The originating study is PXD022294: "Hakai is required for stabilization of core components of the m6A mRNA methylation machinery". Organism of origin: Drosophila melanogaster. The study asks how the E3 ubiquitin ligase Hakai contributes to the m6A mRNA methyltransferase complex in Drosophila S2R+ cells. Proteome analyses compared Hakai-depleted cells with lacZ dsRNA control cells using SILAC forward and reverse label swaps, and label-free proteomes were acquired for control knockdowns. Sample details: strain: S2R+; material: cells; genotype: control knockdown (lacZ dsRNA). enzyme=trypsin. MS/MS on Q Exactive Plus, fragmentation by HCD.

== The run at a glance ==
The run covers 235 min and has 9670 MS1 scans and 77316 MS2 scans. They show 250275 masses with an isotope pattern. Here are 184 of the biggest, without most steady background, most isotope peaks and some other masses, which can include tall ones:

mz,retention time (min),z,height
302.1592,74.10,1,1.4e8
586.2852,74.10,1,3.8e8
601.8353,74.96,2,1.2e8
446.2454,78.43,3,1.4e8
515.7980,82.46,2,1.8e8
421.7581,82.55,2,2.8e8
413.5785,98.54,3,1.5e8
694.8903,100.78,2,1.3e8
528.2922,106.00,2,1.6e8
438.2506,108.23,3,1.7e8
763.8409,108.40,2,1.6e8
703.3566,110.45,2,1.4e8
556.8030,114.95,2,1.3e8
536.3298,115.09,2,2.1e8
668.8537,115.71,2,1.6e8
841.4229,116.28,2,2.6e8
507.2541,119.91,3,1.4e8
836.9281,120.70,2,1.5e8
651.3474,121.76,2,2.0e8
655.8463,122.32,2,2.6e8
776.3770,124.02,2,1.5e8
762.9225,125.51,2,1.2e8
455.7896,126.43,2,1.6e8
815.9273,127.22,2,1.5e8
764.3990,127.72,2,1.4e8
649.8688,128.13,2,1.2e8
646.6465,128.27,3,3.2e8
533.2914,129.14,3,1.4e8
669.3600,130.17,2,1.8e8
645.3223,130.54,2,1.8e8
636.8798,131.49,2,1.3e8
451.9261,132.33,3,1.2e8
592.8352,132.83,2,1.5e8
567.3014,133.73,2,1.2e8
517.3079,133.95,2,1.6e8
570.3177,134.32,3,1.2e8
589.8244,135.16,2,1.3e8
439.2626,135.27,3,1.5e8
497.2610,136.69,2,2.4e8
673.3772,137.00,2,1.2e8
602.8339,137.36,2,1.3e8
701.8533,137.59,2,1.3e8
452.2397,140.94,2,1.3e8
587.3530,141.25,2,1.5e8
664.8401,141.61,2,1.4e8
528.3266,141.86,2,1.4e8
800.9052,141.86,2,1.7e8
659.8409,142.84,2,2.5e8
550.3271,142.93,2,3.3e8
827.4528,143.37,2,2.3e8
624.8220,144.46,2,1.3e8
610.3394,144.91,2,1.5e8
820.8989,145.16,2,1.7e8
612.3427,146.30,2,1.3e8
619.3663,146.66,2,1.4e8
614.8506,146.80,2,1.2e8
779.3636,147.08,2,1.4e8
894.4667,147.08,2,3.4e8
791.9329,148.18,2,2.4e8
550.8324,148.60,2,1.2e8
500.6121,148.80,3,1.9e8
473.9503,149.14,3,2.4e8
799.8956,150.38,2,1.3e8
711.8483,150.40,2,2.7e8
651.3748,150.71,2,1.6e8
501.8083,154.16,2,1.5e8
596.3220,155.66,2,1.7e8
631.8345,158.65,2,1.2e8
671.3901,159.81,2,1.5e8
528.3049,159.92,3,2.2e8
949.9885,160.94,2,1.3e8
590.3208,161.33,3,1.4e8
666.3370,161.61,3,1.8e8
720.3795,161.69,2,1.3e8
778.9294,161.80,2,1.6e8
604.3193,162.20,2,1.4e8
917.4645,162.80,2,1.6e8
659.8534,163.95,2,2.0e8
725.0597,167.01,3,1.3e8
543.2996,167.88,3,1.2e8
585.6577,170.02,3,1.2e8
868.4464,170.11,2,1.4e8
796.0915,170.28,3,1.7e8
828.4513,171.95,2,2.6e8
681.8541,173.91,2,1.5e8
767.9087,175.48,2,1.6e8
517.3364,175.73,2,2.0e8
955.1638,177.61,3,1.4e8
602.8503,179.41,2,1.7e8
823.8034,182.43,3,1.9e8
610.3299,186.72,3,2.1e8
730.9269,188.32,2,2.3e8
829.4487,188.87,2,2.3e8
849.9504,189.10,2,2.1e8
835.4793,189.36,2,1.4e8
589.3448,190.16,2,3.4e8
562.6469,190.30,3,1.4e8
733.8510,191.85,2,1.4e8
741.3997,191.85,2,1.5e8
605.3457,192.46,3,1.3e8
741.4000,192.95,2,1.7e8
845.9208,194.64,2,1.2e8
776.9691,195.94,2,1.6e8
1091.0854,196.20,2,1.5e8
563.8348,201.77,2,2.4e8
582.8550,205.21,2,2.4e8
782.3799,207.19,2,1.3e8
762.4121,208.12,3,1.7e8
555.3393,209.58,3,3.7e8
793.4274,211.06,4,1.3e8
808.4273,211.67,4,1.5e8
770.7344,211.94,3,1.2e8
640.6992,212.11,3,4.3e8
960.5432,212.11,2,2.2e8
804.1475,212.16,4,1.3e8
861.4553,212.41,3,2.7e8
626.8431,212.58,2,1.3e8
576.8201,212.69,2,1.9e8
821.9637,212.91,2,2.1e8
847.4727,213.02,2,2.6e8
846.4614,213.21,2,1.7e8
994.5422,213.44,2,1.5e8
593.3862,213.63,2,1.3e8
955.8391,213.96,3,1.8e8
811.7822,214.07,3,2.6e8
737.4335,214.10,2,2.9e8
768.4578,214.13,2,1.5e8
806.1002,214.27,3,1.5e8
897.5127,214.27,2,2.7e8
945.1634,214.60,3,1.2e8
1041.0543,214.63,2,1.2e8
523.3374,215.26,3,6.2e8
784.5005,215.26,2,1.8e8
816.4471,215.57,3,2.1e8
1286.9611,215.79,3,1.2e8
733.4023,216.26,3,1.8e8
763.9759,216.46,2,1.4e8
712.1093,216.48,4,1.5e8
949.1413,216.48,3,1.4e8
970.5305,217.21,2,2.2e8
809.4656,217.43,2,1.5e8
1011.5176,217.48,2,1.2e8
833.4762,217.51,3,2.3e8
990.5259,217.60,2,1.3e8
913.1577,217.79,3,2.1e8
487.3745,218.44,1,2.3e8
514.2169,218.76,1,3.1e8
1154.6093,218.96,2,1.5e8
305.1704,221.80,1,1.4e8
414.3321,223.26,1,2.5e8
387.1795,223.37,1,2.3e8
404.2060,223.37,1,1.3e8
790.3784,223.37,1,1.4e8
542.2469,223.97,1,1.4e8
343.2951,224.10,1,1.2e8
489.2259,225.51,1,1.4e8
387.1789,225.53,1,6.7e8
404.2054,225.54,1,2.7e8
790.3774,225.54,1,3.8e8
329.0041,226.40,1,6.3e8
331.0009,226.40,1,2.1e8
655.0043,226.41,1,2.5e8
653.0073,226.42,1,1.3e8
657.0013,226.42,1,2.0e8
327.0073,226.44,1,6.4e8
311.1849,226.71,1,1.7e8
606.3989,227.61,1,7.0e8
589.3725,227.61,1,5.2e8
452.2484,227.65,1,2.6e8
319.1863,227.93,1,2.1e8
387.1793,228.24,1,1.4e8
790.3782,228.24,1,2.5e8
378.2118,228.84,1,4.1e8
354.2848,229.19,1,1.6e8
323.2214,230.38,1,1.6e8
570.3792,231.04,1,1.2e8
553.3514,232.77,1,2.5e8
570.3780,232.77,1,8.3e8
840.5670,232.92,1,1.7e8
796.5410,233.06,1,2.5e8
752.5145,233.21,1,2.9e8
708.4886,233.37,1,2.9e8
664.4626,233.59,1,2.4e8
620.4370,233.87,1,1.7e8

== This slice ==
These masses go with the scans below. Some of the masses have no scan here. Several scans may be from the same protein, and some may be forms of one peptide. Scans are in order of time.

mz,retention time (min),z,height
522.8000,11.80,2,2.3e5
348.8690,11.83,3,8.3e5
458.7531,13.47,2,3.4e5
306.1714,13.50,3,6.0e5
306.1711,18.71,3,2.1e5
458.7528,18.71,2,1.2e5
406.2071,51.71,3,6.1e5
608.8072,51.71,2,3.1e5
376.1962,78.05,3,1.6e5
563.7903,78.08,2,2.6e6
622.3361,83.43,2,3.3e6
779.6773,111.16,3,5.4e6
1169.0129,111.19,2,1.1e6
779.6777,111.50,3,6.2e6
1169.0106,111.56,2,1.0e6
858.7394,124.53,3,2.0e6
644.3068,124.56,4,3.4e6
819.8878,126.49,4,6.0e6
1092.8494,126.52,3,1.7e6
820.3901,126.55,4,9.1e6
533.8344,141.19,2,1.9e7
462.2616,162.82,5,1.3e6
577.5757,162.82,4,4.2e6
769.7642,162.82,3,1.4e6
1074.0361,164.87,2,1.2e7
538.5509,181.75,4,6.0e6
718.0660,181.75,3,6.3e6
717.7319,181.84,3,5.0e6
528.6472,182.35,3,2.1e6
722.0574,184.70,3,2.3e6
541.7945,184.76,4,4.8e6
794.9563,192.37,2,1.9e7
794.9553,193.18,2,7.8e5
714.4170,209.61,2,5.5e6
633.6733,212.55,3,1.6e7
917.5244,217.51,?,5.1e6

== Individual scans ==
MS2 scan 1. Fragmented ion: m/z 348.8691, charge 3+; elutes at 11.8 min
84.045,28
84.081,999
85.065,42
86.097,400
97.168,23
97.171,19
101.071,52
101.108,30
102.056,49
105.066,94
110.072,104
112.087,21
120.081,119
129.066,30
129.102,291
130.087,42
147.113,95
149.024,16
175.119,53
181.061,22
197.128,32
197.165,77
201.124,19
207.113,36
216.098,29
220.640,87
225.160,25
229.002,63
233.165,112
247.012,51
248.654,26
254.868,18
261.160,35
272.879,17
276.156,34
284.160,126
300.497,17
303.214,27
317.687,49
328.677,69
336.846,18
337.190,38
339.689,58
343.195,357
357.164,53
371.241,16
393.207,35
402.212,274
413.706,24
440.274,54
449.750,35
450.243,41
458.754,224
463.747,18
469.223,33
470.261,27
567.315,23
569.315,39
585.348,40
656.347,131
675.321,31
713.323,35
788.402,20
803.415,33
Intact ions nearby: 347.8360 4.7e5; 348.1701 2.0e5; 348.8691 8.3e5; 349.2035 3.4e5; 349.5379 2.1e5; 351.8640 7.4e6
Ranked matches:
1) KIFSEHRK	99%
Peak identities:
* 84.081 = immonium K-NH3
* 86.097 = immonium L/I
* 343.195 = p-NH3^3
* 129.102 = y1-H2O
* 402.212 = y6^2
* 458.754 = y7^2
* 656.347 = y5
* 120.081 = immonium F
* 233.165 = internal IF-CO
* 110.072 = immonium H
* 147.113 = y1
* 220.640 = y3^2
* 328.677 = y5^2
* 440.274 = y3
* 102.056 = immonium E
* 130.087 = y1-NH3
* 450.243 = y7-NH3^2
* 569.315 = y4
* 449.750 = b7^2
* 261.160 = internal IF
* 393.207 = y6-H2O^2
* 276.156 = y4-H2O^2
* 803.415 = y6
* 101.108 = a1
* 84.045 = immonium E-H2O
* 303.214 = y2
* 225.160 = b2-NH3
* 112.087 = immonium R-NH3
* 371.241 = b3-H2O

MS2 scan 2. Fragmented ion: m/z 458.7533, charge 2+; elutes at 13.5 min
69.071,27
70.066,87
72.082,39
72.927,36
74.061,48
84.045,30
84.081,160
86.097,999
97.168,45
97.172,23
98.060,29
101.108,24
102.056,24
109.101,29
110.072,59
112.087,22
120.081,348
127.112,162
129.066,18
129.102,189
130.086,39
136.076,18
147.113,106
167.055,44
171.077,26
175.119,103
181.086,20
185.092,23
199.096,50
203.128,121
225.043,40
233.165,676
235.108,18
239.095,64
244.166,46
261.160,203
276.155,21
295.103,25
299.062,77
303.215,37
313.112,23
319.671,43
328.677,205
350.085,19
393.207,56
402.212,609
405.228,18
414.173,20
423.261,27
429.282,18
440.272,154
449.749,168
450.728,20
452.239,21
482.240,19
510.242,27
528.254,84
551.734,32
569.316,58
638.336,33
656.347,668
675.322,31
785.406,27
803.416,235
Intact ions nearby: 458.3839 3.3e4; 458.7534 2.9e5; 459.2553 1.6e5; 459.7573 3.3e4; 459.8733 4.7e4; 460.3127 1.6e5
Against scan 1, this peptide measures about 128.09 Da lighter. Recurring here: that scan's y1, y2, y3, y4, y5, y5^2, y6 and y6^2.
Ranked matches:
1) IFSEHRK	99%
Peak identities:
* 86.097 = immonium L/I
* 233.165 = a2
* 656.347 = y5
* 402.212 = y6^2
* 120.081 = immonium F
* 803.416 = y6
* 328.677 = y5^2
* 261.160 = b2
* 129.102 = y1-H2O
* 449.749 = p-H2O^2
* 84.081 = immonium K-NH3
* 440.272 = y3
* 147.113 = y1
* 110.072 = immonium H
* 569.316 = y4
* 393.207 = y6-H2O^2
* 319.671 = y5-H2O^2
* 130.086 = y1-NH3
* 303.215 = y2
* 638.336 = y5-H2O
* 84.045 = immonium E-H2O
* 510.242 = internal SEHR
* 785.406 = y6-H2O
* 101.108 = immonium K
* 102.056 = immonium E
* 112.087 = immonium R-NH3
* 276.155 = y4-H2O^2
* 235.108 = internal FS

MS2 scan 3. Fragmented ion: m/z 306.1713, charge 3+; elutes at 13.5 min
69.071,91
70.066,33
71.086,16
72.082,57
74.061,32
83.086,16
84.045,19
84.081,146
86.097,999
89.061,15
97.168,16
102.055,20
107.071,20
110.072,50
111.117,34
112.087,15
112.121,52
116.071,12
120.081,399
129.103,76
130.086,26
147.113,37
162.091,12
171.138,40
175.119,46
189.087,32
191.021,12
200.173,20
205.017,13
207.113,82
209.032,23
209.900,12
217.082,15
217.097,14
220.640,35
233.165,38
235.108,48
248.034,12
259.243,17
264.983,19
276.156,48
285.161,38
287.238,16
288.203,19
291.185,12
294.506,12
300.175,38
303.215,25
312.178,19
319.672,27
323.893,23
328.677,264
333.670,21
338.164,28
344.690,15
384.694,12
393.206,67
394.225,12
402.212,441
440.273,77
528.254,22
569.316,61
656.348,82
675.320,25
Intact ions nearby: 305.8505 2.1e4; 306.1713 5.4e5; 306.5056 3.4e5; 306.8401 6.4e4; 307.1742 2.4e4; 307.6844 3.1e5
Same neutral mass as scan 2, at another charge and at about the same time. The peaks in common include scan 2's y1, y2, y3, y4, y5, y5^2 and y6^2.
Ranked matches:
1) IFSEHRK	99%
Peak identities:
* 86.097 = immonium L/I
* 402.212 = y6^2
* 120.081 = immonium F
* 328.677 = y5^2
* 84.081 = immonium K-NH3
* 207.113 = internal FS-CO
* 656.348 = y5
* 440.273 = y3
* 129.103 = y1-H2O
* 393.206 = y6-H2O^2
* 569.316 = y4
* 110.072 = immonium H
* 276.156 = y4-H2O^2
* 235.108 = internal FS
* 233.165 = a2
* 285.161 = y4^2
* 147.113 = y1
* 220.640 = y3^2
* 74.061 = y1^2
* 189.087 = internal SE-CO
* 319.672 = y5-H2O^2
* 130.086 = y1-NH3
* 303.215 = y2
* 102.055 = immonium E
* 84.045 = immonium E-H2O
* 217.082 = internal SE
* 112.087 = immonium R-NH3
* 217.097 = internal FS-H2O

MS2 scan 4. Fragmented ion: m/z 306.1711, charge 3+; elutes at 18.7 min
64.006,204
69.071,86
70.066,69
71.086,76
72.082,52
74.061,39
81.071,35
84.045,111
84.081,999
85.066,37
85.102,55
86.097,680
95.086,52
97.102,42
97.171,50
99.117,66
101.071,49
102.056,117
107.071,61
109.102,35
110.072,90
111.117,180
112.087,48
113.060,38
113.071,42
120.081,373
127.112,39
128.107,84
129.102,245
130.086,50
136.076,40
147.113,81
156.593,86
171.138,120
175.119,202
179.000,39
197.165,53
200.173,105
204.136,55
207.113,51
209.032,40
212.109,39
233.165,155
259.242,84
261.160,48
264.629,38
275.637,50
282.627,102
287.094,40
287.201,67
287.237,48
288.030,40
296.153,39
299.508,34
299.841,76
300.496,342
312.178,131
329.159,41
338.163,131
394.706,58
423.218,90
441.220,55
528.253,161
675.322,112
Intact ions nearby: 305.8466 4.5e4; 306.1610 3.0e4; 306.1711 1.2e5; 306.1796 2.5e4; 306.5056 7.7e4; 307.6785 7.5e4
Relative to scan 1, the neutral mass is about 128.09 Da lighter. Moved by the same mass, divided by the ion's charge: that scan's y2 to 175.119 (y1 here), y3 to 312.178 (y2 here), y3^2 to 156.593 (y2^2 here), y4 to 441.220 (y3 here), y5 to 528.253 (y4 here).
Ranked matches:
1) KIFSEHR	99%
Peak identities:
* 84.081 = immonium K-NH3
* 86.097 = immonium L/I
* 120.081 = immonium F
* 300.496 = p-NH3^3
* 175.119 = y1
* 528.253 = y4
* 338.163 = y5^2
* 312.178 = y2
* 102.056 = immonium E
* 675.322 = y5
* 84.045 = immonium E-H2O
* 110.072 = immonium H
* 156.593 = y2^2
* 394.706 = y6^2
* 441.220 = y3
* 112.087 = immonium R-NH3
* 329.159 = y5-H2O^2
* 212.109 = y3-H2O^2
* 264.629 = y4^2

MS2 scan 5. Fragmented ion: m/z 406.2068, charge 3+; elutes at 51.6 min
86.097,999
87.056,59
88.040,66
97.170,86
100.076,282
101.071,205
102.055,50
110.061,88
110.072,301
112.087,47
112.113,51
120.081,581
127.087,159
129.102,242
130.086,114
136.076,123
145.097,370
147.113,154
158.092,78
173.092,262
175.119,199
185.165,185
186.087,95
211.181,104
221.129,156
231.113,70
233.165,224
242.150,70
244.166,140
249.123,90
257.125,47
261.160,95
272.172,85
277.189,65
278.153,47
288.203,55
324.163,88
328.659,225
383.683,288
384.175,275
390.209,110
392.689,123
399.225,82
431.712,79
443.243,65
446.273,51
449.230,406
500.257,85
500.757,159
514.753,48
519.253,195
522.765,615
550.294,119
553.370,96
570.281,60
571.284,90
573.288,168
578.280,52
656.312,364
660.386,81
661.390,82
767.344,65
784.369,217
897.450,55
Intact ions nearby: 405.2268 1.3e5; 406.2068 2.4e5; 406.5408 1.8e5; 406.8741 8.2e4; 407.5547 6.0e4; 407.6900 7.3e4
Ranked matches:
1) ATFLQHETNR	99%
Peak identities:
* 86.097 = immonium L/I
* 522.765 = y8^2
* 120.081 = immonium F
* 449.230 = y7^2
* 145.097 = a2
* 656.312 = y5
* 110.072 = immonium H
* 383.683 = y6-H2O^2
* 384.175 = y6-NH3^2
* 173.092 = b2
* 328.659 = y5^2
* 233.165 = internal FL-CO
* 784.369 = y6
* 101.071 = immonium Q
* 175.119 = y1
* 519.253 = y4
* 573.288 = y9^2
* 221.129 = internal TF-CO
* 392.689 = y6^2
* 390.209 = y3
* 261.160 = internal FL
* 249.123 = internal TF
* 158.092 = y1-NH3
* 242.150 = internal LQ
* 231.113 = internal TF-H2O
* 767.344 = y6-NH3
* 87.056 = immonium N
* 897.450 = y7
* 102.055 = immonium E
* 112.087 = immonium R-NH3

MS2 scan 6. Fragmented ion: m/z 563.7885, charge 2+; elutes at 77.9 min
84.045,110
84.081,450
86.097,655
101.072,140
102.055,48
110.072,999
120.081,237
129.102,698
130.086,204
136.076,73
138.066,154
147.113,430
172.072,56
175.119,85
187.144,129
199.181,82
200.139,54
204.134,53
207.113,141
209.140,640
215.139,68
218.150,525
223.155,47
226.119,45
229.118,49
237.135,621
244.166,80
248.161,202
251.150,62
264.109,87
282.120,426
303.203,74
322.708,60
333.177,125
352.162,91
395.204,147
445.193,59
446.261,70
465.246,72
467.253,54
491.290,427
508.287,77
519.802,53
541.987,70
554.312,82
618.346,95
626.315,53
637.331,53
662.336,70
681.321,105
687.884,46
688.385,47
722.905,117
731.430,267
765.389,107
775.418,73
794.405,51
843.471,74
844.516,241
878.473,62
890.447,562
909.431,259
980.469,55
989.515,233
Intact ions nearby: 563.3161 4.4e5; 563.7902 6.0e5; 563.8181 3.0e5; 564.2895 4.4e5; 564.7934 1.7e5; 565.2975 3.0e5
Ranked matches:
1) HVDLSEIDAK	99%
Peak identities:
* 110.072 = immonium H
* 129.102 = y1-H2O
* 86.097 = immonium L/I
* 209.140 = a2
* 237.135 = b2
* 890.447 = y8
* 218.150 = y2
* 84.081 = immonium K-NH3
* 147.113 = y1
* 909.431 = b8
* 989.515 = y9
* 130.086 = y1-NH3
* 333.177 = y3
* 84.045 = immonium E-H2O
* 681.321 = b6
* 352.162 = b3
* 775.418 = y7
* 465.246 = b4
* 446.261 = y4
* 662.336 = y6
* 445.193 = internal DLSE
* 980.469 = b9
* 200.139 = y2-H2O
* 794.405 = b7
* 229.118 = internal DL
* 102.055 = immonium E

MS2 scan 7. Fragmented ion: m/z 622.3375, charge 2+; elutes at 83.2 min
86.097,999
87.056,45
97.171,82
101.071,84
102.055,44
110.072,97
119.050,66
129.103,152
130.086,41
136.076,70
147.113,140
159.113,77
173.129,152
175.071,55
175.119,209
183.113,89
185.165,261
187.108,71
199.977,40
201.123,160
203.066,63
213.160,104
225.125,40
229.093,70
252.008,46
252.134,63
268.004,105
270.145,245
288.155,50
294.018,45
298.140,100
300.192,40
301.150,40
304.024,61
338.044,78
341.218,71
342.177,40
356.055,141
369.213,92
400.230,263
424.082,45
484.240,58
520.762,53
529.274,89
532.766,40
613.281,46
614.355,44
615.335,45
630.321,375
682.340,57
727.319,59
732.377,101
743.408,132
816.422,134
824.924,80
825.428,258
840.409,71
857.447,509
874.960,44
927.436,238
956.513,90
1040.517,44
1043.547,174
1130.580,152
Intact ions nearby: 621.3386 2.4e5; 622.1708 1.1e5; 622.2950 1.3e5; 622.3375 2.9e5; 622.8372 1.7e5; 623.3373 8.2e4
Ranked matches:
1) ISSVNLTEPQR	99%
Peak identities:
* 86.097 = immonium L/I
* 857.447 = y7
* 630.321 = y5
* 400.230 = y3
* 270.145 = b3-H2O
* 175.119 = y1
* 1043.547 = y9
* 201.123 = b2
* 1130.580 = y10
* 173.129 = a2
* 743.408 = y6
* 369.213 = b4-H2O
* 956.513 = y8
* 529.274 = y4
* 183.113 = b2-H2O
* 101.071 = immonium Q
* 159.113 = internal SV-CO
* 187.108 = internal SV
* 484.240 = b5-NH3
* 175.071 = internal SS
* 288.155 = b3
* 87.056 = immonium N
* 614.355 = b6
* 102.055 = immonium E
* 301.150 = internal SVN

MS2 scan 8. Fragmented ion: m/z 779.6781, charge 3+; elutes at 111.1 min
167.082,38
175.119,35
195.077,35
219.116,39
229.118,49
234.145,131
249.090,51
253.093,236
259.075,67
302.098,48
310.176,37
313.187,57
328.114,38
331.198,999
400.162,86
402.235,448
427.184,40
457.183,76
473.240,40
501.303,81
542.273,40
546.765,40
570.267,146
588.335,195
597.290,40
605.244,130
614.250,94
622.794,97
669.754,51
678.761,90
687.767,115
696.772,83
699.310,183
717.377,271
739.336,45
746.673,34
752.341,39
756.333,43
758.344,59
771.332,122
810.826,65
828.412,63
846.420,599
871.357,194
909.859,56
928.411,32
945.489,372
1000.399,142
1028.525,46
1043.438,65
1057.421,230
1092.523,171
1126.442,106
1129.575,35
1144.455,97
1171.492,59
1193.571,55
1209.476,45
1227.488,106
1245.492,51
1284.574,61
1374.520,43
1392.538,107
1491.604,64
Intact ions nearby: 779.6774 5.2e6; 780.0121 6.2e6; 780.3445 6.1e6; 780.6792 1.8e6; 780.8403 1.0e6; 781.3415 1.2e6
Ranked matches:
1) DHFGIEGDEGSTM(+15.99)VEESVAPSK	99%
Peak identities:
* 331.198 = y3
* 846.420 = y8
* 402.235 = y4
* 945.489 = y9
* 717.377 = y7
* 253.093 = b2
* 1057.421 = b10
* 588.335 = y6
* 871.357 = b8
* 699.310 = b6
* 1092.523 = y10
* 570.267 = b5
* 1000.399 = b9
* 234.145 = y2
* 687.767 = b13-H2O^2
* 1392.538 = b13
* 1126.442 = b11-H2O
* 1227.488 = b12-H2O
* 1144.455 = b11
* 614.250 = b12-H2O^2
* 400.162 = b3
* 696.772 = b13^2
* 501.303 = y5
* 457.183 = b4
* 810.826 = b15^2
* 1043.438 = b20-H2O^2
* 1491.604 = b14
* 828.412 = y8-H2O
* 758.344 = p-CH4SO^3
* 313.187 = y3-H2O
* 909.859 = b17-H2O^2
* 1193.571 = y11
* 1245.492 = b12
* 249.090 = internal TM(+15.99)
* 229.118 = internal VE
* 302.098 = internal EGD
* 1028.525 = y10-CH4SO
* 1374.520 = b13-H2O
* 756.333 = b7
* 597.290 = y11^2
* 546.765 = y10^2
* 542.273 = a5
* 1129.575 = y11-CH4SO
Likely interfering peptide: QM(+15.99)IQDYEYYYK, 2+, precursor 780.34. Ions: y2 310.176, y3 473.240, y6 928.411, y8 1171.492, y9 1284.574

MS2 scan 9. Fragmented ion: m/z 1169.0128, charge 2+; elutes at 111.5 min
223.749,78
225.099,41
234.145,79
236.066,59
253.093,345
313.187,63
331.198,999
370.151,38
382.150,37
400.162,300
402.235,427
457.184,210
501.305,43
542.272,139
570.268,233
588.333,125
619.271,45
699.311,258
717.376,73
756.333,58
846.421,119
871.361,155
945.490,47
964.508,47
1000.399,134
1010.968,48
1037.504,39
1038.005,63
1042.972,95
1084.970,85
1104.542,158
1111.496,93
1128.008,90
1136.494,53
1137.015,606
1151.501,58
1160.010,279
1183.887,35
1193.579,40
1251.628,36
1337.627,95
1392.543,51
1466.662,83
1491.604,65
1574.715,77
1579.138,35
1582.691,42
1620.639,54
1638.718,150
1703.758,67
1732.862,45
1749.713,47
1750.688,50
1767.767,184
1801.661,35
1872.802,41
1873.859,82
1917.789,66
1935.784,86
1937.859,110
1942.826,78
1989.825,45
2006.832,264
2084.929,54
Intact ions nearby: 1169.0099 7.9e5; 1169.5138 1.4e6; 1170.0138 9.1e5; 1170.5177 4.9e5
The same neutral mass as scan 8, at another charge and at about the same time. Recurring here: scan 8's y3, y4, y5, y6, y7, y8, y9 and y11.
Ranked matches:
1) DHFGIEGDEGSTM(+15.99)VEESVAPSK	99%
Peak identities:
* 331.198 = y3
* 1137.015 = p-CH4SO^2
* 402.235 = y4
* 253.093 = b2
* 400.162 = b3
* 1160.010 = p-H2O^2
* 2006.832 = b19
* 699.311 = b6
* 570.268 = b5
* 457.184 = b4
* 1767.767 = y17
* 871.361 = b8
* 1638.718 = y16
* 542.272 = a5
* 1000.399 = b9
* 588.333 = y6
* 846.421 = y8
* 1937.859 = y19
* 1042.972 = y20^2
* 1337.627 = y13
* 1111.496 = y21^2
* 1935.784 = b18
* 1466.662 = y14
* 1873.859 = y19-CH4SO
* 234.145 = y2
* 1942.826 = b19-CH4SO
* 1574.715 = y16-CH4SO
* 717.376 = y7
* 1703.758 = y17-CH4SO
* 1917.789 = b18-H2O
* 1491.604 = b14
* 313.187 = y3-H2O
* 756.333 = b7
* 1620.639 = b15
* 2084.929 = y20
* 1392.543 = b13
* 1010.968 = y20-CH4SO^2
* 1749.713 = b16
* 945.490 = y9
* 501.305 = y5
* 225.099 = a2
* 1193.579 = y11
* 382.150 = b3-H2O

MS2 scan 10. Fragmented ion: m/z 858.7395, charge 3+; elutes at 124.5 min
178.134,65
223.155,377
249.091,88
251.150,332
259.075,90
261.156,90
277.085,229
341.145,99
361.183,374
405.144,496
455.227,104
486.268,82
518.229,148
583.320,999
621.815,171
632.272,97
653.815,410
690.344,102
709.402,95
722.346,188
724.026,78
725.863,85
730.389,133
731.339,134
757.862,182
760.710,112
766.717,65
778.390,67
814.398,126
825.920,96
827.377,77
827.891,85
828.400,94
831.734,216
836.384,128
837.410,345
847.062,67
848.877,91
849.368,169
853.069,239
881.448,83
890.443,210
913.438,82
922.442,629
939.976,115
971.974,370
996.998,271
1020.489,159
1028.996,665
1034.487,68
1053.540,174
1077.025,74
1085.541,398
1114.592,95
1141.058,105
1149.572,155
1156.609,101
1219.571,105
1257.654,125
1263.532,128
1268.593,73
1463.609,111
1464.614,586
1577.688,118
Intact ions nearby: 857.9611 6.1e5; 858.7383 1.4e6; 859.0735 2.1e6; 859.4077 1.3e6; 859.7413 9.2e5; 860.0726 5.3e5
Ranked matches:
1) M(+15.99)EQLNVESLAHPGIM(+15.99)RPYDGER	90%
Peak identities:
* 1028.996 = y18^2
* 922.442 = y16^2
* 405.144 = b3
* 653.815 = y11^2
* 1085.541 = y19^2
* 361.183 = y3
* 971.974 = y17^2
* 837.410 = p-CH4SO^3
* 996.998 = y18-CH4SO^2
* 853.069 = p-NH3^3
* 277.085 = b2
* 890.443 = y16-CH4SO^2
* 722.346 = y12^2
* 757.862 = y13^2
* 1053.540 = y19-CH4SO^2
* 621.815 = y11-CH4SO^2
* 1020.489 = y18-NH3^2
* 1149.572 = y20^2
* 518.229 = b4
* 731.339 = b6
* 814.398 = y14^2
* 939.976 = y17-CH4SO^2
* 1141.058 = y20-NH3^2
* 690.344 = y12-CH4SO^2
* 341.145 = b3-CH4SO
* 632.272 = b5
* 259.075 = b2-H2O
* 249.091 = a2
* 725.863 = y13-CH4SO^2
* 913.438 = y16-H2O^2
* 724.026 = y19^3
* 1077.025 = y19-NH3^2
* 1268.593 = b11
* 766.717 = y20^3

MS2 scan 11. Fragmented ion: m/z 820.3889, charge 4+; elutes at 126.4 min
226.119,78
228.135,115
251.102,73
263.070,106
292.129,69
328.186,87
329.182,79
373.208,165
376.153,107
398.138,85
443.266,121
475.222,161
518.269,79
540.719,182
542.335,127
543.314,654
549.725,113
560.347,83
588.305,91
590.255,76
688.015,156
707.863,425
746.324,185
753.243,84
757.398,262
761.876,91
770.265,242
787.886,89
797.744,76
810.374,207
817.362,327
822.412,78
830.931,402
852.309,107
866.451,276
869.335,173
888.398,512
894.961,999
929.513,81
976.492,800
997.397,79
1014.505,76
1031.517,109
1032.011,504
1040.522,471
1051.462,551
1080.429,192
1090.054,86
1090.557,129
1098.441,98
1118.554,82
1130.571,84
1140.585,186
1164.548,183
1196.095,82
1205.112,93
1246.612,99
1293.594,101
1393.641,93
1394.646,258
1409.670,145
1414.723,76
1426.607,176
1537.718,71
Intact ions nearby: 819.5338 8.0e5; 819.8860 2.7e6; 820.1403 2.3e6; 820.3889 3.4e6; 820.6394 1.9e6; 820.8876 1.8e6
Ranked matches:
1) SYM(+15.99)ENEVQTVQYGAFVGQVNHAHQPPTTK as its M+2 isotope	99%
Peak identities:
* 894.961 = y17^2
* 976.492 = y18^2
* 543.314 = y5
* 1032.011 = y19-NH3^2
* 1040.522 = y19^2
* 707.863 = y13^2
* 830.931 = y15^2
* 866.451 = y16^2
* 757.398 = y14^2
* 770.265 = b6
* 1080.429 = b9-H2O
* 1140.585 = y21^2
* 869.335 = b7
* 1090.557 = y20^2 13C
* 228.135 = internal VQ
* 1031.517 = y19-H2O^2
* 852.309 = b7-NH3
* 1098.441 = b9
* 1090.054 = y20^2
* 398.138 = b3
* 1130.571 = y10
* 753.243 = b6-NH3
* 1196.095 = y22-NH3^2
* 997.397 = b8
* 329.182 = internal VQT
* 822.412 = y15-NH3^2
* 226.119 = internal QP
* 1414.723 = y13
* 251.102 = b2
* 292.129 = internal QY

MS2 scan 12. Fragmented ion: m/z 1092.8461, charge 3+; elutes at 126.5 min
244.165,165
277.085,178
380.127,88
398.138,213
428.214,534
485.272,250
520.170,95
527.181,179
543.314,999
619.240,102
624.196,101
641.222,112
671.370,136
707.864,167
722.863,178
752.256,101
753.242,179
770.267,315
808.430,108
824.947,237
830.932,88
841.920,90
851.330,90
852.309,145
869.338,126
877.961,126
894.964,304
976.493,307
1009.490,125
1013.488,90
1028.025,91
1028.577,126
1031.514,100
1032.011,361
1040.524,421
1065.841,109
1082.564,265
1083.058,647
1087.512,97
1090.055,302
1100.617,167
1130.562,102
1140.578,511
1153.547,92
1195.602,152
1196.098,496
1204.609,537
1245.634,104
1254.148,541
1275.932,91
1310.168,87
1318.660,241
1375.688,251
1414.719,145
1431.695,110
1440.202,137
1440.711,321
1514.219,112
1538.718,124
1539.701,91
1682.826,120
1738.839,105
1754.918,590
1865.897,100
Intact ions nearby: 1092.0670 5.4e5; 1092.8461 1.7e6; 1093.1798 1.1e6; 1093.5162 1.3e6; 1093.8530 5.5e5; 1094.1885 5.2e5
Ranked matches:
1) SYM(+15.99)ENEVQTVQYGAFVGQVNHAHQPPTTK	99%
Peak identities:
* 543.314 = y5
* 1254.148 = y23^2
* 1204.609 = y22^2
* 1140.578 = y21^2
* 1196.098 = y22-NH3^2
* 1040.524 = y19^2
* 1032.011 = y19-NH3^2
* 1440.711 = y26^2 13C
* 770.267 = b6
* 976.493 = y18^2
* 894.964 = y17^2
* 1090.055 = y20^2
* 1375.688 = y25^2
* 1318.660 = y24^2
* 398.138 = b3
* 753.242 = b6-NH3
* 527.181 = b4
* 277.085 = internal M(+15.99)E
* 707.864 = y13^2
* 1195.602 = y22-H2O^2
* 1414.719 = y13
* 852.309 = b7-NH3
* 1440.202 = y26^2
* 671.370 = y6
* 869.338 = b7
* 1009.490 = y27^3
* 641.222 = b5
* 1431.695 = y26-NH3^2
* 808.430 = y7
* 1245.634 = y23-NH3^2
* 1130.562 = y10
* 624.196 = b5-NH3
* 752.256 = b6-H2O
* 1031.514 = y19-H2O^2
* 520.170 = internal M(+15.99)ENE
* 851.330 = b7-H2O
* 380.127 = b3-H2O
* 830.932 = y15^2

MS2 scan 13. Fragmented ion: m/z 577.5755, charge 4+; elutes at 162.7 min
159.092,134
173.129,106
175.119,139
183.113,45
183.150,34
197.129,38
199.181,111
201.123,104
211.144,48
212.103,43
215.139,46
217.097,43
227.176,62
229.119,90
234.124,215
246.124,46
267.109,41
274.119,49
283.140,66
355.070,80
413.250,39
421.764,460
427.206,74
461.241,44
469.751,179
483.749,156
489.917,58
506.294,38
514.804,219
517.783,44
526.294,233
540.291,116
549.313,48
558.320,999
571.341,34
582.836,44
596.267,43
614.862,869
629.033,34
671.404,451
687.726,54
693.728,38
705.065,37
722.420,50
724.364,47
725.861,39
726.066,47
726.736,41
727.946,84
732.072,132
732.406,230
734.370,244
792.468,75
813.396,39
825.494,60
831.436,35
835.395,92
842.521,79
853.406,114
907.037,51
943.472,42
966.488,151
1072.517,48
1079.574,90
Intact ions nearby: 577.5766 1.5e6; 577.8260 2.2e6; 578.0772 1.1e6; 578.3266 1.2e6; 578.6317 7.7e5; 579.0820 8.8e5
Ranked matches:
1) LDEHTKEILISWPLTTVRR	99%
Peak identities:
* 558.320 = y9^2
* 614.862 = y10^2
* 421.764 = y7^2
* 671.404 = y11^2
* 732.406 = y18^3 13C
* 514.804 = y8^2
* 483.749 = b8^2
* 966.488 = b8
* 175.119 = y1
* 159.092 = immonium W
* 732.072 = y18^3
* 540.291 = b9^2
* 853.406 = b7
* 199.181 = internal IL-CO
* 201.123 = a2
* 835.395 = b7-H2O
* 1079.574 = b9
* 229.119 = b2
* 727.946 = y12^2
* 842.521 = y7
* 792.468 = y13^2
* 427.206 = b7^2
* 227.176 = internal IL
* 825.494 = y7-NH3
* 907.037 = y15^2
* 274.119 = internal SW
* 549.313 = y9-H2O^2
* 211.144 = internal PL
* 724.364 = b6
* 215.139 = internal LT
* 246.124 = internal SW-CO
* 596.267 = b5
* 267.109 = internal EH
* 413.250 = y7-NH3^2
* 197.129 = internal LT-H2O
* 693.728 = y17^3
* 506.294 = y8-NH3^2
* 571.341 = y14^3
* 183.150 = internal PL-CO

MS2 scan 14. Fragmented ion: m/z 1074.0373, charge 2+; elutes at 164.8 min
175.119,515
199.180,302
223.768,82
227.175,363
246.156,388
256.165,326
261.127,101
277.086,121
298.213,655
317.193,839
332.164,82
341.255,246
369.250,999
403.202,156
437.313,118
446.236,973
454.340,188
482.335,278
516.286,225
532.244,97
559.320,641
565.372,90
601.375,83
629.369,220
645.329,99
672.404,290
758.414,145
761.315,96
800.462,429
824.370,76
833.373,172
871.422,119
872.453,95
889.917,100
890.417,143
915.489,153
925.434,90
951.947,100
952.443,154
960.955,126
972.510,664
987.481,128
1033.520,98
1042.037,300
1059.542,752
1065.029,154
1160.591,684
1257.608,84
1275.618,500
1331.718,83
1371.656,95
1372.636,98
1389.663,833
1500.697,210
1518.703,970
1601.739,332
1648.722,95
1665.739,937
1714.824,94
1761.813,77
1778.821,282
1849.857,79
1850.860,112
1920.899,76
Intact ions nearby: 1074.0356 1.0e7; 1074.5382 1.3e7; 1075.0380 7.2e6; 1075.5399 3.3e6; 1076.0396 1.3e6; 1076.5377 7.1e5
Ranked matches:
1) LIAALM(+15.99)ENDTSGDQLLEAAR	99%
Peak identities:
* 369.250 = b4
* 446.236 = y4
* 1518.703 = y14
* 1665.739 = y15
* 317.193 = y3
* 1389.663 = y13
* 1059.542 = y10
* 1160.591 = y11
* 972.510 = y9
* 298.213 = b3
* 559.320 = y5
* 175.119 = y1
* 1275.618 = y12
* 800.462 = y7
* 246.156 = y2
* 227.175 = b2
* 1601.739 = y15-CH4SO
* 256.165 = internal IAA
* 199.180 = a2
* 1042.037 = p-CH4SO^2
* 672.404 = y6
* 1778.821 = y16
* 482.335 = b5
* 341.255 = a4
* 629.369 = b6
* 1500.697 = y14-H2O
* 454.340 = a5
* 833.373 = y15^2
* 403.202 = internal AALM(+15.99)
* 952.443 = y18-NH3^2
* 1065.029 = p-H2O^2
* 915.489 = y8
* 758.414 = b7
* 890.417 = y16^2 13C
* 987.481 = b9
* 960.955 = y18^2
* 277.086 = internal M(+15.99)E
* 1850.860 = y17 13C
* 261.127 = internal LM(+15.99)
* 889.917 = y16^2
* 951.947 = y18-H2O^2
* 1372.636 = y13-NH3
* 872.453 = b8
* 1648.722 = y15-NH3
* 1371.656 = y13-H2O
* 1714.824 = y16-CH4SO
* 565.372 = b6-CH4SO
* 925.434 = y17^2
* 1257.608 = y12-H2O
* 601.375 = a6
* 332.164 = internal ALM(+15.99)
* 1849.857 = y17
* 824.370 = y15-H2O^2
* 1920.899 = y18

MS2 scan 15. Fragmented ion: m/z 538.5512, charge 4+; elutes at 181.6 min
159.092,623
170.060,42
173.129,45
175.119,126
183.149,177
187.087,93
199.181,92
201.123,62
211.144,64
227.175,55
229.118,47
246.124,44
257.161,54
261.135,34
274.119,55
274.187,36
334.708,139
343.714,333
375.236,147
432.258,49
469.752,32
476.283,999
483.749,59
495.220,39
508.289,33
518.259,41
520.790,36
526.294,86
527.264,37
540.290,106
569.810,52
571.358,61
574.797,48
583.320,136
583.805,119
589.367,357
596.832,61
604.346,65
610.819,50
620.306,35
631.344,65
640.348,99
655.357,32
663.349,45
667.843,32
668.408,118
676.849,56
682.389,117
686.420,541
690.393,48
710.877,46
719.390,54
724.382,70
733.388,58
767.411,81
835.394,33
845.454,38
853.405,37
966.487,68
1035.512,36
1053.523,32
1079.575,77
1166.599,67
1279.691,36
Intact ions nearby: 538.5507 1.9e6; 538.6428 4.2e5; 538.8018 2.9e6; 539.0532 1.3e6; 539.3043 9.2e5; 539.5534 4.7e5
Compared with scan 13, the neutral mass is about 156.10 Da lighter. Recurring here: scan 13's b2, b7, b8, b8^2, b9, b9^2 and y1. Shifted by that mass, divided by the ion's charge: that scan's y7 to 686.420 (y6 here), y7^2 to 343.714 (y6^2 here).
Ranked matches:
1) LDEHTKEILISWPLTTVR	99%
Peak identities:
* 476.283 = y4
* 159.092 = immonium W
* 686.420 = y6
* 589.367 = y5
* 343.714 = y6^2
* 183.149 = internal PL-CO
* 375.236 = y3
* 334.708 = y6-H2O^2
* 175.119 = y1
* 668.408 = y6-H2O
* 540.290 = b9^2
* 640.348 = b11^2
* 199.181 = internal IL-CO
* 1079.575 = b9
* 724.382 = b12-H2O^2
* 966.487 = b8
* 631.344 = b11-H2O^2
* 211.144 = internal PL
* 201.123 = a2
* 571.358 = y5-H2O
* 596.832 = b10^2
* 483.749 = b8^2
* 733.388 = b12^2
* 274.119 = internal SW
* 227.175 = internal IL
* 257.161 = y2-NH3
* 229.118 = b2
* 246.124 = internal SW-CO
* 495.220 = b4
* 853.405 = b7
* 274.187 = y2
* 1279.691 = b11
* 835.394 = b7-H2O

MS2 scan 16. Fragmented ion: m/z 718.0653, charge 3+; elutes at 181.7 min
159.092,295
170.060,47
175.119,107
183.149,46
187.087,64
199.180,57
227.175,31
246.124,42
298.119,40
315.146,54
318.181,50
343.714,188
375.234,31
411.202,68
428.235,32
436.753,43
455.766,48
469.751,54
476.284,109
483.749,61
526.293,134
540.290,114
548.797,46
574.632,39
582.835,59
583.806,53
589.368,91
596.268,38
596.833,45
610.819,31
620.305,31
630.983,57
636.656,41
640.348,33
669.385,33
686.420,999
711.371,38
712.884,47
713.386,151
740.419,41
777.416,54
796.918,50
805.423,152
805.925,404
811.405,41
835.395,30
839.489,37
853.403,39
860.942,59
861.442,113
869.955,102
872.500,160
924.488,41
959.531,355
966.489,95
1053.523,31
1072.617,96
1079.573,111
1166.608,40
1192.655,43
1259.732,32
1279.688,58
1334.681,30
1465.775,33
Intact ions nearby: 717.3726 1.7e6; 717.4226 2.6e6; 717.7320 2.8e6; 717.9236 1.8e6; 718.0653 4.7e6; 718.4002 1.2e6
Ranked matches:
1) LDEHTKEILISWPLTTVR as its M+1 isotope	99%
Peak identities:
* 686.420 = y6
* 959.531 = y8
* 159.092 = immonium W
* 343.714 = y6^2
* 872.500 = y7
* 540.290 = b9^2
* 1079.573 = b9
* 476.284 = y4
* 175.119 = y1
* 1072.617 = y9
* 966.489 = b8
* 589.368 = y5
* 483.749 = b8^2
* 1279.688 = b11
* 199.180 = internal IL-CO
* 596.833 = b10^2
* 1192.655 = b10
* 436.753 = y7^2
* 853.403 = b7
* 596.268 = b5
* 640.348 = b11^2
* 1465.775 = b12
* 227.175 = internal IL
* 375.234 = y3
* 835.395 = b7-H2O

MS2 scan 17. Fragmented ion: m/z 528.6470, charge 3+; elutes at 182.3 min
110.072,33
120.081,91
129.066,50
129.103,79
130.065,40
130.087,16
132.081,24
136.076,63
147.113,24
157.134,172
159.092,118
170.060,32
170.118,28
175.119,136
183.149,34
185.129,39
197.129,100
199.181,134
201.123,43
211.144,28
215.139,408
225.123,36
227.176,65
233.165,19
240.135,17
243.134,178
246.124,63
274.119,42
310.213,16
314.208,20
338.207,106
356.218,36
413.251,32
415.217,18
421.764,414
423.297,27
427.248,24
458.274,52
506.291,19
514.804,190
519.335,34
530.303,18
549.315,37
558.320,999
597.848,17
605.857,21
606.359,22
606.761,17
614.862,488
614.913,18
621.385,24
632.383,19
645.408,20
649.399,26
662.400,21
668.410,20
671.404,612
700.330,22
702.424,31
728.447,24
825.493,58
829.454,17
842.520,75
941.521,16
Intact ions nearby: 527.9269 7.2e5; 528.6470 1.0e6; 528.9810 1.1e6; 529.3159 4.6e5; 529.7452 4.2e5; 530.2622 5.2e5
Relative to scan 13, this peptide measures about 723.35 Da lighter. The peaks in common include that scan's y1, y7, y7^2, y8^2, y9^2, y10^2 and y11^2. Shifted by that mass: that scan's b8 to 243.134 (b2 here), b9 to 356.218 (b3 here).
Ranked matches:
1) EILISWPLTTVRR	99%
Peak identities:
* 558.320 = y9^2
* 671.404 = y11^2
* 614.862 = y10^2
* 421.764 = y7^2
* 215.139 = a2
* 514.804 = y8^2
* 243.134 = b2
* 175.119 = y1
* 199.181 = internal IL-CO
* 159.092 = immonium W
* 338.207 = b3-H2O
* 842.520 = y7
* 227.176 = internal IL
* 246.124 = internal SW-CO
* 825.493 = y7-NH3
* 458.274 = internal TTVR
* 201.123 = internal IS
* 274.119 = internal SW
* 549.315 = y9-H2O^2
* 225.123 = b2-H2O
* 356.218 = b3
* 183.149 = internal PL-CO
* 413.251 = y7-NH3^2
* 211.144 = internal PL
* 728.447 = y6-NH3
* 606.359 = y10-H2O^2 13C
* 605.857 = y10-H2O^2
* 662.400 = y11-H2O^2
* 314.208 = internal LIS
* 668.410 = internal PLTTVR
* 506.291 = y8-NH3^2
* 632.383 = y5

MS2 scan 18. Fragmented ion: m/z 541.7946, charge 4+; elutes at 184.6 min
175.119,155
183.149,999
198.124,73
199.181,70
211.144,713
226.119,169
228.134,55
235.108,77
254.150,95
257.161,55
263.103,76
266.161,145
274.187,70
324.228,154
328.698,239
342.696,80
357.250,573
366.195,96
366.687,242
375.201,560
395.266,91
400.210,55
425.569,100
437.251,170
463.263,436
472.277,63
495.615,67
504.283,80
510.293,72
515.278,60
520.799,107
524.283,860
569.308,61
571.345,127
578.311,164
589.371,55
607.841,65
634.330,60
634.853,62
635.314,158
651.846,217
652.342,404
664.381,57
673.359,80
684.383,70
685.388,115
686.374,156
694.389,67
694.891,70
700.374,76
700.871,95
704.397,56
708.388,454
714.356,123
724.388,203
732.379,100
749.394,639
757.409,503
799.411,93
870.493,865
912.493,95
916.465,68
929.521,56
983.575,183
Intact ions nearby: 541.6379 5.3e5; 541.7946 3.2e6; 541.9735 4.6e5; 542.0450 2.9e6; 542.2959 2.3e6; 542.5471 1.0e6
Ranked matches:
1) HKTGFLDLKDFLPQSYVR	99%
Peak identities:
* 183.149 = internal LP-CO
* 524.283 = y4
* 211.144 = internal LP
* 749.394 = y6
* 375.201 = y6^2
* 708.388 = b12^2
* 652.342 = y5
* 366.687 = y6-NH3^2
* 651.846 = b11^2
* 437.251 = y3
* 226.119 = internal PQ
* 578.311 = b10^2
* 635.314 = y5-NH3
* 175.119 = y1
* 266.161 = b2
* 520.799 = b9^2
* 366.195 = y6-H2O^2
* 912.493 = b8
* 799.411 = b7
* 342.696 = b6^2
* 504.283 = internal LKDF
* 235.108 = internal DF-CO
* 263.103 = internal DF
* 198.124 = internal PQ-CO
* 274.187 = y2
* 684.383 = b6
* 569.308 = b10-H2O^2
* 634.330 = y5-H2O
* 257.161 = y2-NH3
* 400.210 = b7^2

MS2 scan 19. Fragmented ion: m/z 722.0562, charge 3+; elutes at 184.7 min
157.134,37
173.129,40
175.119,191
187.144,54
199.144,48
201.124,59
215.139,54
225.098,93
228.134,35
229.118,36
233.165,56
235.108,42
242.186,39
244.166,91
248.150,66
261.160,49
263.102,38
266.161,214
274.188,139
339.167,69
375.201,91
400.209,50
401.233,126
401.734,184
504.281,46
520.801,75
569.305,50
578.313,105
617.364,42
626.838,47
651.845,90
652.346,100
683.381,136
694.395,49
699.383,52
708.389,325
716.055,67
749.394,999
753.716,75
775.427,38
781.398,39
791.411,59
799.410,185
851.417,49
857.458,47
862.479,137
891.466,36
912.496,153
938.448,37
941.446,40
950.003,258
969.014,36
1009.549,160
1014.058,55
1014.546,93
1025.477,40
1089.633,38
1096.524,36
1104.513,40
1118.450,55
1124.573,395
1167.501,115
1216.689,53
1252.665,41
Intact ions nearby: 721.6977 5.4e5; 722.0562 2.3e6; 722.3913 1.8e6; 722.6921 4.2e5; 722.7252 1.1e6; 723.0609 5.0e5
The same neutral mass as scan 18, at another charge and at about the same time. The peaks in common include scan 18's b10^2, b11^2, b12^2, y1, y2, y5, y6 and y6^2.
Ranked matches:
1) HKTGFLDLKDFLPQSYVR	99%
Peak identities:
* 749.394 = y6
* 1124.573 = y9
* 708.389 = b12^2
* 950.003 = y16^2
* 266.161 = b2
* 175.119 = y1
* 799.410 = b7
* 1009.549 = y8
* 912.496 = b8
* 274.188 = y2
* 862.479 = y7
* 683.381 = y11^2
* 578.313 = b10^2
* 652.346 = y5
* 375.201 = y6^2
* 651.845 = b11^2
* 520.801 = b9^2
* 716.055 = p-H2O^3
* 248.150 = b2-H2O
* 201.124 = internal LD-CO
* 233.165 = internal FL-CO
* 1014.058 = y17^2
* 699.383 = b12-H2O^2
* 569.305 = b10-H2O^2
* 400.209 = b7^2
* 261.160 = internal FL
* 626.838 = y10^2
* 504.281 = internal LKDF
* 235.108 = internal DF-CO
* 1252.665 = y10
* 781.398 = b7-H2O
* 242.186 = internal LK
* 263.102 = internal DF
* 229.118 = internal LD

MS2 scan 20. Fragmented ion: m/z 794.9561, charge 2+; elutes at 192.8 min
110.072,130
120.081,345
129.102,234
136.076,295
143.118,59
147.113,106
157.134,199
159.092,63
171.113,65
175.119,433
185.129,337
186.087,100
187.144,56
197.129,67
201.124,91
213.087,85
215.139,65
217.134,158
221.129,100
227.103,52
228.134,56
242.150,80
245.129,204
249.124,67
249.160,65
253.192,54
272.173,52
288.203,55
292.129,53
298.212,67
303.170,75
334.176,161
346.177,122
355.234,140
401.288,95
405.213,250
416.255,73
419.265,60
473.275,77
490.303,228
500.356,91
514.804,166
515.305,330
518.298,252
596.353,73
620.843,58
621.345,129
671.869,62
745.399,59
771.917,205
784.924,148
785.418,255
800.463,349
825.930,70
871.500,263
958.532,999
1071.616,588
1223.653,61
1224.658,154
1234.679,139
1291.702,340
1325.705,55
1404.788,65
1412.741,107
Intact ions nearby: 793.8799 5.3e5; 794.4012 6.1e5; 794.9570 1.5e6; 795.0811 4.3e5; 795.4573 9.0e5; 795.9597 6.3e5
Ranked matches:
1) ALLGYISAGQDVLIR	99%
Peak identities:
* 958.532 = y9
* 1071.616 = y10
* 175.119 = y1
* 800.463 = y7
* 1291.702 = y12
* 185.129 = b2
* 136.076 = immonium Y
* 871.500 = y8
* 518.298 = b5
* 490.303 = a5
* 157.134 = a2
* 334.176 = internal LGY
* 355.234 = b4
* 1234.679 = y11
* 186.087 = internal GQ
* 401.288 = y3
* 500.356 = y4
* 201.124 = internal IS
* 298.212 = b3
* 171.113 = internal LG
* 1404.788 = y13
* 143.118 = internal LG-CO
* 288.203 = y2

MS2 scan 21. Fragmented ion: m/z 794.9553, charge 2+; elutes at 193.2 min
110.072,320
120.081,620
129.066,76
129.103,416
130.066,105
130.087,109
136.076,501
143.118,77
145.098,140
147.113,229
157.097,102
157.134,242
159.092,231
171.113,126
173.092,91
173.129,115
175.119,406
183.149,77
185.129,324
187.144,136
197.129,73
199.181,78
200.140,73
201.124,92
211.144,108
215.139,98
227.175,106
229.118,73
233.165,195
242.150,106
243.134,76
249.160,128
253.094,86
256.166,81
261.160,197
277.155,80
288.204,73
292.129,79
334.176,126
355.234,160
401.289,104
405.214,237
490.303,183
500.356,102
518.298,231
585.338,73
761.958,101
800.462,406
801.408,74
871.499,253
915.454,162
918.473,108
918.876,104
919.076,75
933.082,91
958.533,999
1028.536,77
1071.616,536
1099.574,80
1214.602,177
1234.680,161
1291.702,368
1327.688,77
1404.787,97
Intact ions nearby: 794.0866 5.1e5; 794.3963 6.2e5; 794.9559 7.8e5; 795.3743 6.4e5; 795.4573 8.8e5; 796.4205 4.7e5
The same precursor as scan 20 and at about the same time. Recurring here: that scan's y4, y7, y8, y9, y10, y11, y12 and y13.
Ranked matches:
1) ALLGYISAGQDVLIR	99%
Peak identities:
* 958.533 = y9
* 1071.616 = y10
* 136.076 = immonium Y
* 175.119 = y1
* 800.462 = y7
* 1291.702 = y12
* 185.129 = b2
* 871.499 = y8
* 157.134 = a2
* 518.298 = b5
* 490.303 = a5
* 1234.680 = y11
* 355.234 = b4
* 249.160 = internal YI-CO
* 334.176 = internal LGY
* 171.113 = internal LG
* 173.129 = internal IS-CO
* 227.175 = internal LL
* 401.289 = y3
* 500.356 = y4
* 1404.787 = y13
* 201.124 = internal IS
* 277.155 = internal YI
* 199.181 = internal LL-CO
* 143.118 = internal LG-CO
* 129.066 = internal AG
* 288.204 = y2
Likely interfering peptide: FLIDALNDTPLEAR, 2+, precursor 794.42. Ions: b2 261.160, y5 585.338, y7 801.408, y8 915.454, y9 1028.536, y10 1099.574, y11 1214.602, y12 1327.688

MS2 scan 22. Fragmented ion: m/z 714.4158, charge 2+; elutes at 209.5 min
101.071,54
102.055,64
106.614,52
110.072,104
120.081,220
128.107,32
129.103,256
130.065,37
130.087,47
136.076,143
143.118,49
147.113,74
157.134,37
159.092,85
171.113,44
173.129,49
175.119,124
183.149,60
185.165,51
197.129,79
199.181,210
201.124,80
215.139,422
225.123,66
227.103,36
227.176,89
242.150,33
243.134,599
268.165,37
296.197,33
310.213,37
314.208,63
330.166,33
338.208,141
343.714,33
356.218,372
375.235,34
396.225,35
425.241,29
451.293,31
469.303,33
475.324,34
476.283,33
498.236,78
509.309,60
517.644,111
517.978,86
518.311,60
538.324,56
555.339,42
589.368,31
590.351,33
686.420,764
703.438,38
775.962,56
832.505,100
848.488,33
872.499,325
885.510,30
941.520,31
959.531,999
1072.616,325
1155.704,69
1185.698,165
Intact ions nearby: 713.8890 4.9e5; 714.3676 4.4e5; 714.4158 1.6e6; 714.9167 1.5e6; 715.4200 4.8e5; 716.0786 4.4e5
Compared with scan 17, the neutral mass is about 156.10 Da lighter. Shared peaks include scan 17's b2, b3 and y1. Shifted by that mass, divided by the ion's charge: scan 17's y5 to 476.283 (y4 here), y7 to 686.420 (y6 here), y7^2 to 343.714 (y6^2 here).
Ranked matches:
1) EILISWPLTTVR	99%
Peak identities:
* 959.531 = y8
* 686.420 = y6
* 243.134 = b2
* 215.139 = a2
* 356.218 = b3
* 1072.616 = y9
* 872.499 = y7
* 199.181 = internal IL-CO
* 1185.698 = y10
* 338.208 = b3-H2O
* 175.119 = y1
* 227.176 = internal IL
* 159.092 = immonium W
* 201.124 = internal IS
* 225.123 = b2-H2O
* 102.055 = a1
* 314.208 = internal LIS
* 538.324 = b5-H2O
* 173.129 = internal IS-CO
* 375.235 = y3
* 469.303 = b4
* 343.714 = y6^2
* 296.197 = internal LIS-H2O
* 476.283 = y4
* 451.293 = b4-H2O
* 941.520 = y8-H2O
* 589.368 = y5

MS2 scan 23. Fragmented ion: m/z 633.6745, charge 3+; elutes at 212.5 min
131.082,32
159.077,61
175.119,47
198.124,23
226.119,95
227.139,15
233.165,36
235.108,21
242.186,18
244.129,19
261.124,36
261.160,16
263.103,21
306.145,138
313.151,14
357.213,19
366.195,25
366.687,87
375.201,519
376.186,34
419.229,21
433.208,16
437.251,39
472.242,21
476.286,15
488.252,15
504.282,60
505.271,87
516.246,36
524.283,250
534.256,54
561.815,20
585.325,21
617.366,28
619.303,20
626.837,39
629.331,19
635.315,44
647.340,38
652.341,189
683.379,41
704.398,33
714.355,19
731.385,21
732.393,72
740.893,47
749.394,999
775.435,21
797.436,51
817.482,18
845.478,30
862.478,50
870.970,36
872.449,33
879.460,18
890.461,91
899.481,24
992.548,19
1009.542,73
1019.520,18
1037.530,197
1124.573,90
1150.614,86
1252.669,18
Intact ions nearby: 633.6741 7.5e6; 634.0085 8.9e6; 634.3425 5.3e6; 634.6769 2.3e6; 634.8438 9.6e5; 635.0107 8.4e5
Compared with scan 19, the neutral mass is about 265.15 Da lighter. Shared peaks include scan 19's y6, y6^2, y7, y8, y9, y10, y10^2 and y11^2. Moved by the same mass: scan 19's b7 to 534.256 (b5 here), b8 to 647.340 (b6 here).
Ranked matches:
1) TGFLDLKDFLPQSYVR	99%
Peak identities:
* 749.394 = y6
* 375.201 = y6^2
* 524.283 = y4
* 1037.530 = b9
* 652.341 = y5
* 306.145 = b3
* 226.119 = internal PQ
* 890.461 = b8
* 1124.573 = y9
* 366.687 = y6-NH3^2
* 1150.614 = b10
* 1009.542 = y8
* 159.077 = b2
* 504.282 = internal LKDF
* 534.256 = b5
* 797.436 = y13^2
* 862.478 = y7
* 175.119 = y1
* 740.893 = y12^2
* 635.315 = y5-NH3
* 683.379 = y11^2
* 626.837 = y10^2
* 437.251 = y3
* 647.340 = b6
* 233.165 = internal FL-CO
* 516.246 = b5-H2O
* 870.970 = y14^2
* 376.186 = internal FLD
* 872.449 = b8-H2O
* 131.082 = a2
* 366.195 = y6-H2O^2
* 899.481 = y15^2
* 198.124 = internal PQ-CO
* 263.103 = internal DF
* 419.229 = b4
* 472.242 = internal DLKD
* 731.385 = y6-H2O
* 235.108 = internal DF-CO
* 775.435 = b7
* 629.331 = b6-H2O
* 357.213 = internal DLK
* 244.129 = internal KD
* 242.186 = internal LK
* 1252.669 = y10
* 1019.520 = b9-H2O
* 261.160 = internal FL
* 433.208 = internal GFLD
* 313.151 = internal PQS

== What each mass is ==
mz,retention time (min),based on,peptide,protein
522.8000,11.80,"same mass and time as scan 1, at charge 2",KIFSEHRK,rhea
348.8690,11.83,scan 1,KIFSEHRK,rhea
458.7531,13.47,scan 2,IFSEHRK,rhea
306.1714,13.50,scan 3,IFSEHRK,rhea
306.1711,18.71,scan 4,KIFSEHR,rhea
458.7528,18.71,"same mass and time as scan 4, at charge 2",KIFSEHR,rhea
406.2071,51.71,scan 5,ATFLQHETNR,rhea
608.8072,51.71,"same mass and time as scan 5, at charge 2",ATFLQHETNR,rhea
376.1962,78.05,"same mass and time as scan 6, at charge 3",HVDLSEIDAK,rhea
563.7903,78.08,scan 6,HVDLSEIDAK,rhea
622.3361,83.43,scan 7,ISSVNLTEPQR,rhea
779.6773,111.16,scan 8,DHFGIEGDEGSTM(+15.99)VEESVAPSK,rhea
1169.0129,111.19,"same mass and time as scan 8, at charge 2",DHFGIEGDEGSTM(+15.99)VEESVAPSK,rhea
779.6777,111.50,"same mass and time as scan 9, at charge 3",DHFGIEGDEGSTM(+15.99)VEESVAPSK,rhea
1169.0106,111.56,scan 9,DHFGIEGDEGSTM(+15.99)VEESVAPSK,rhea
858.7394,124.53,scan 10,M(+15.99)EQLNVESLAHPGIM(+15.99)RPYDGER,rhea
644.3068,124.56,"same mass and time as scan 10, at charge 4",M(+15.99)EQLNVESLAHPGIM(+15.99)RPYDGER,rhea
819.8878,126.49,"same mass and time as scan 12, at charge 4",SYM(+15.99)ENEVQTVQYGAFVGQVNHAHQPPTTK,rhea
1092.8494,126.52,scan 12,SYM(+15.99)ENEVQTVQYGAFVGQVNHAHQPPTTK,rhea
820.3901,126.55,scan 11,SYM(+15.99)ENEVQTVQYGAFVGQVNHAHQPPTTK as its M+2 isotope,rhea
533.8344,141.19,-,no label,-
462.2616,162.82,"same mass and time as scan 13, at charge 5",LDEHTKEILISWPLTTVRR,rhea
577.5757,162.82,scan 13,LDEHTKEILISWPLTTVRR,rhea
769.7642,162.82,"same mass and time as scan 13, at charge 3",LDEHTKEILISWPLTTVRR,rhea
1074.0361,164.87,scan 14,LIAALM(+15.99)ENDTSGDQLLEAAR,rhea
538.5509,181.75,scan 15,LDEHTKEILISWPLTTVR,rhea
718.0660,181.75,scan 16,LDEHTKEILISWPLTTVR as its M+1 isotope,rhea
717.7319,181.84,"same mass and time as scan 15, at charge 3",LDEHTKEILISWPLTTVR,rhea
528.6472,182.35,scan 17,EILISWPLTTVRR,rhea
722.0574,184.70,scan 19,HKTGFLDLKDFLPQSYVR,rhea
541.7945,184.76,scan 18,HKTGFLDLKDFLPQSYVR,rhea
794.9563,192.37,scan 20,ALLGYISAGQDVLIR,rhea
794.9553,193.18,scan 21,ALLGYISAGQDVLIR,rhea
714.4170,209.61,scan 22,EILISWPLTTVR,rhea
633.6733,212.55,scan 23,TGFLDLKDFLPQSYVR,rhea
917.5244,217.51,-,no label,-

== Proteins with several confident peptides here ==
- Scans 1, 2, 3, 4, 5, 6, 7, 8, 9, 10, 11, 12, 13, 14, 15, 16, 17, 18, 19, 20, 21, 22 and 23: 17 peptides of Rhea, isoform B (rhea, Q9VSL8). These scans cover residues 263-280, 287-304, 349-367, 416-498, 502-527 and 610-629 of its 2836 residues.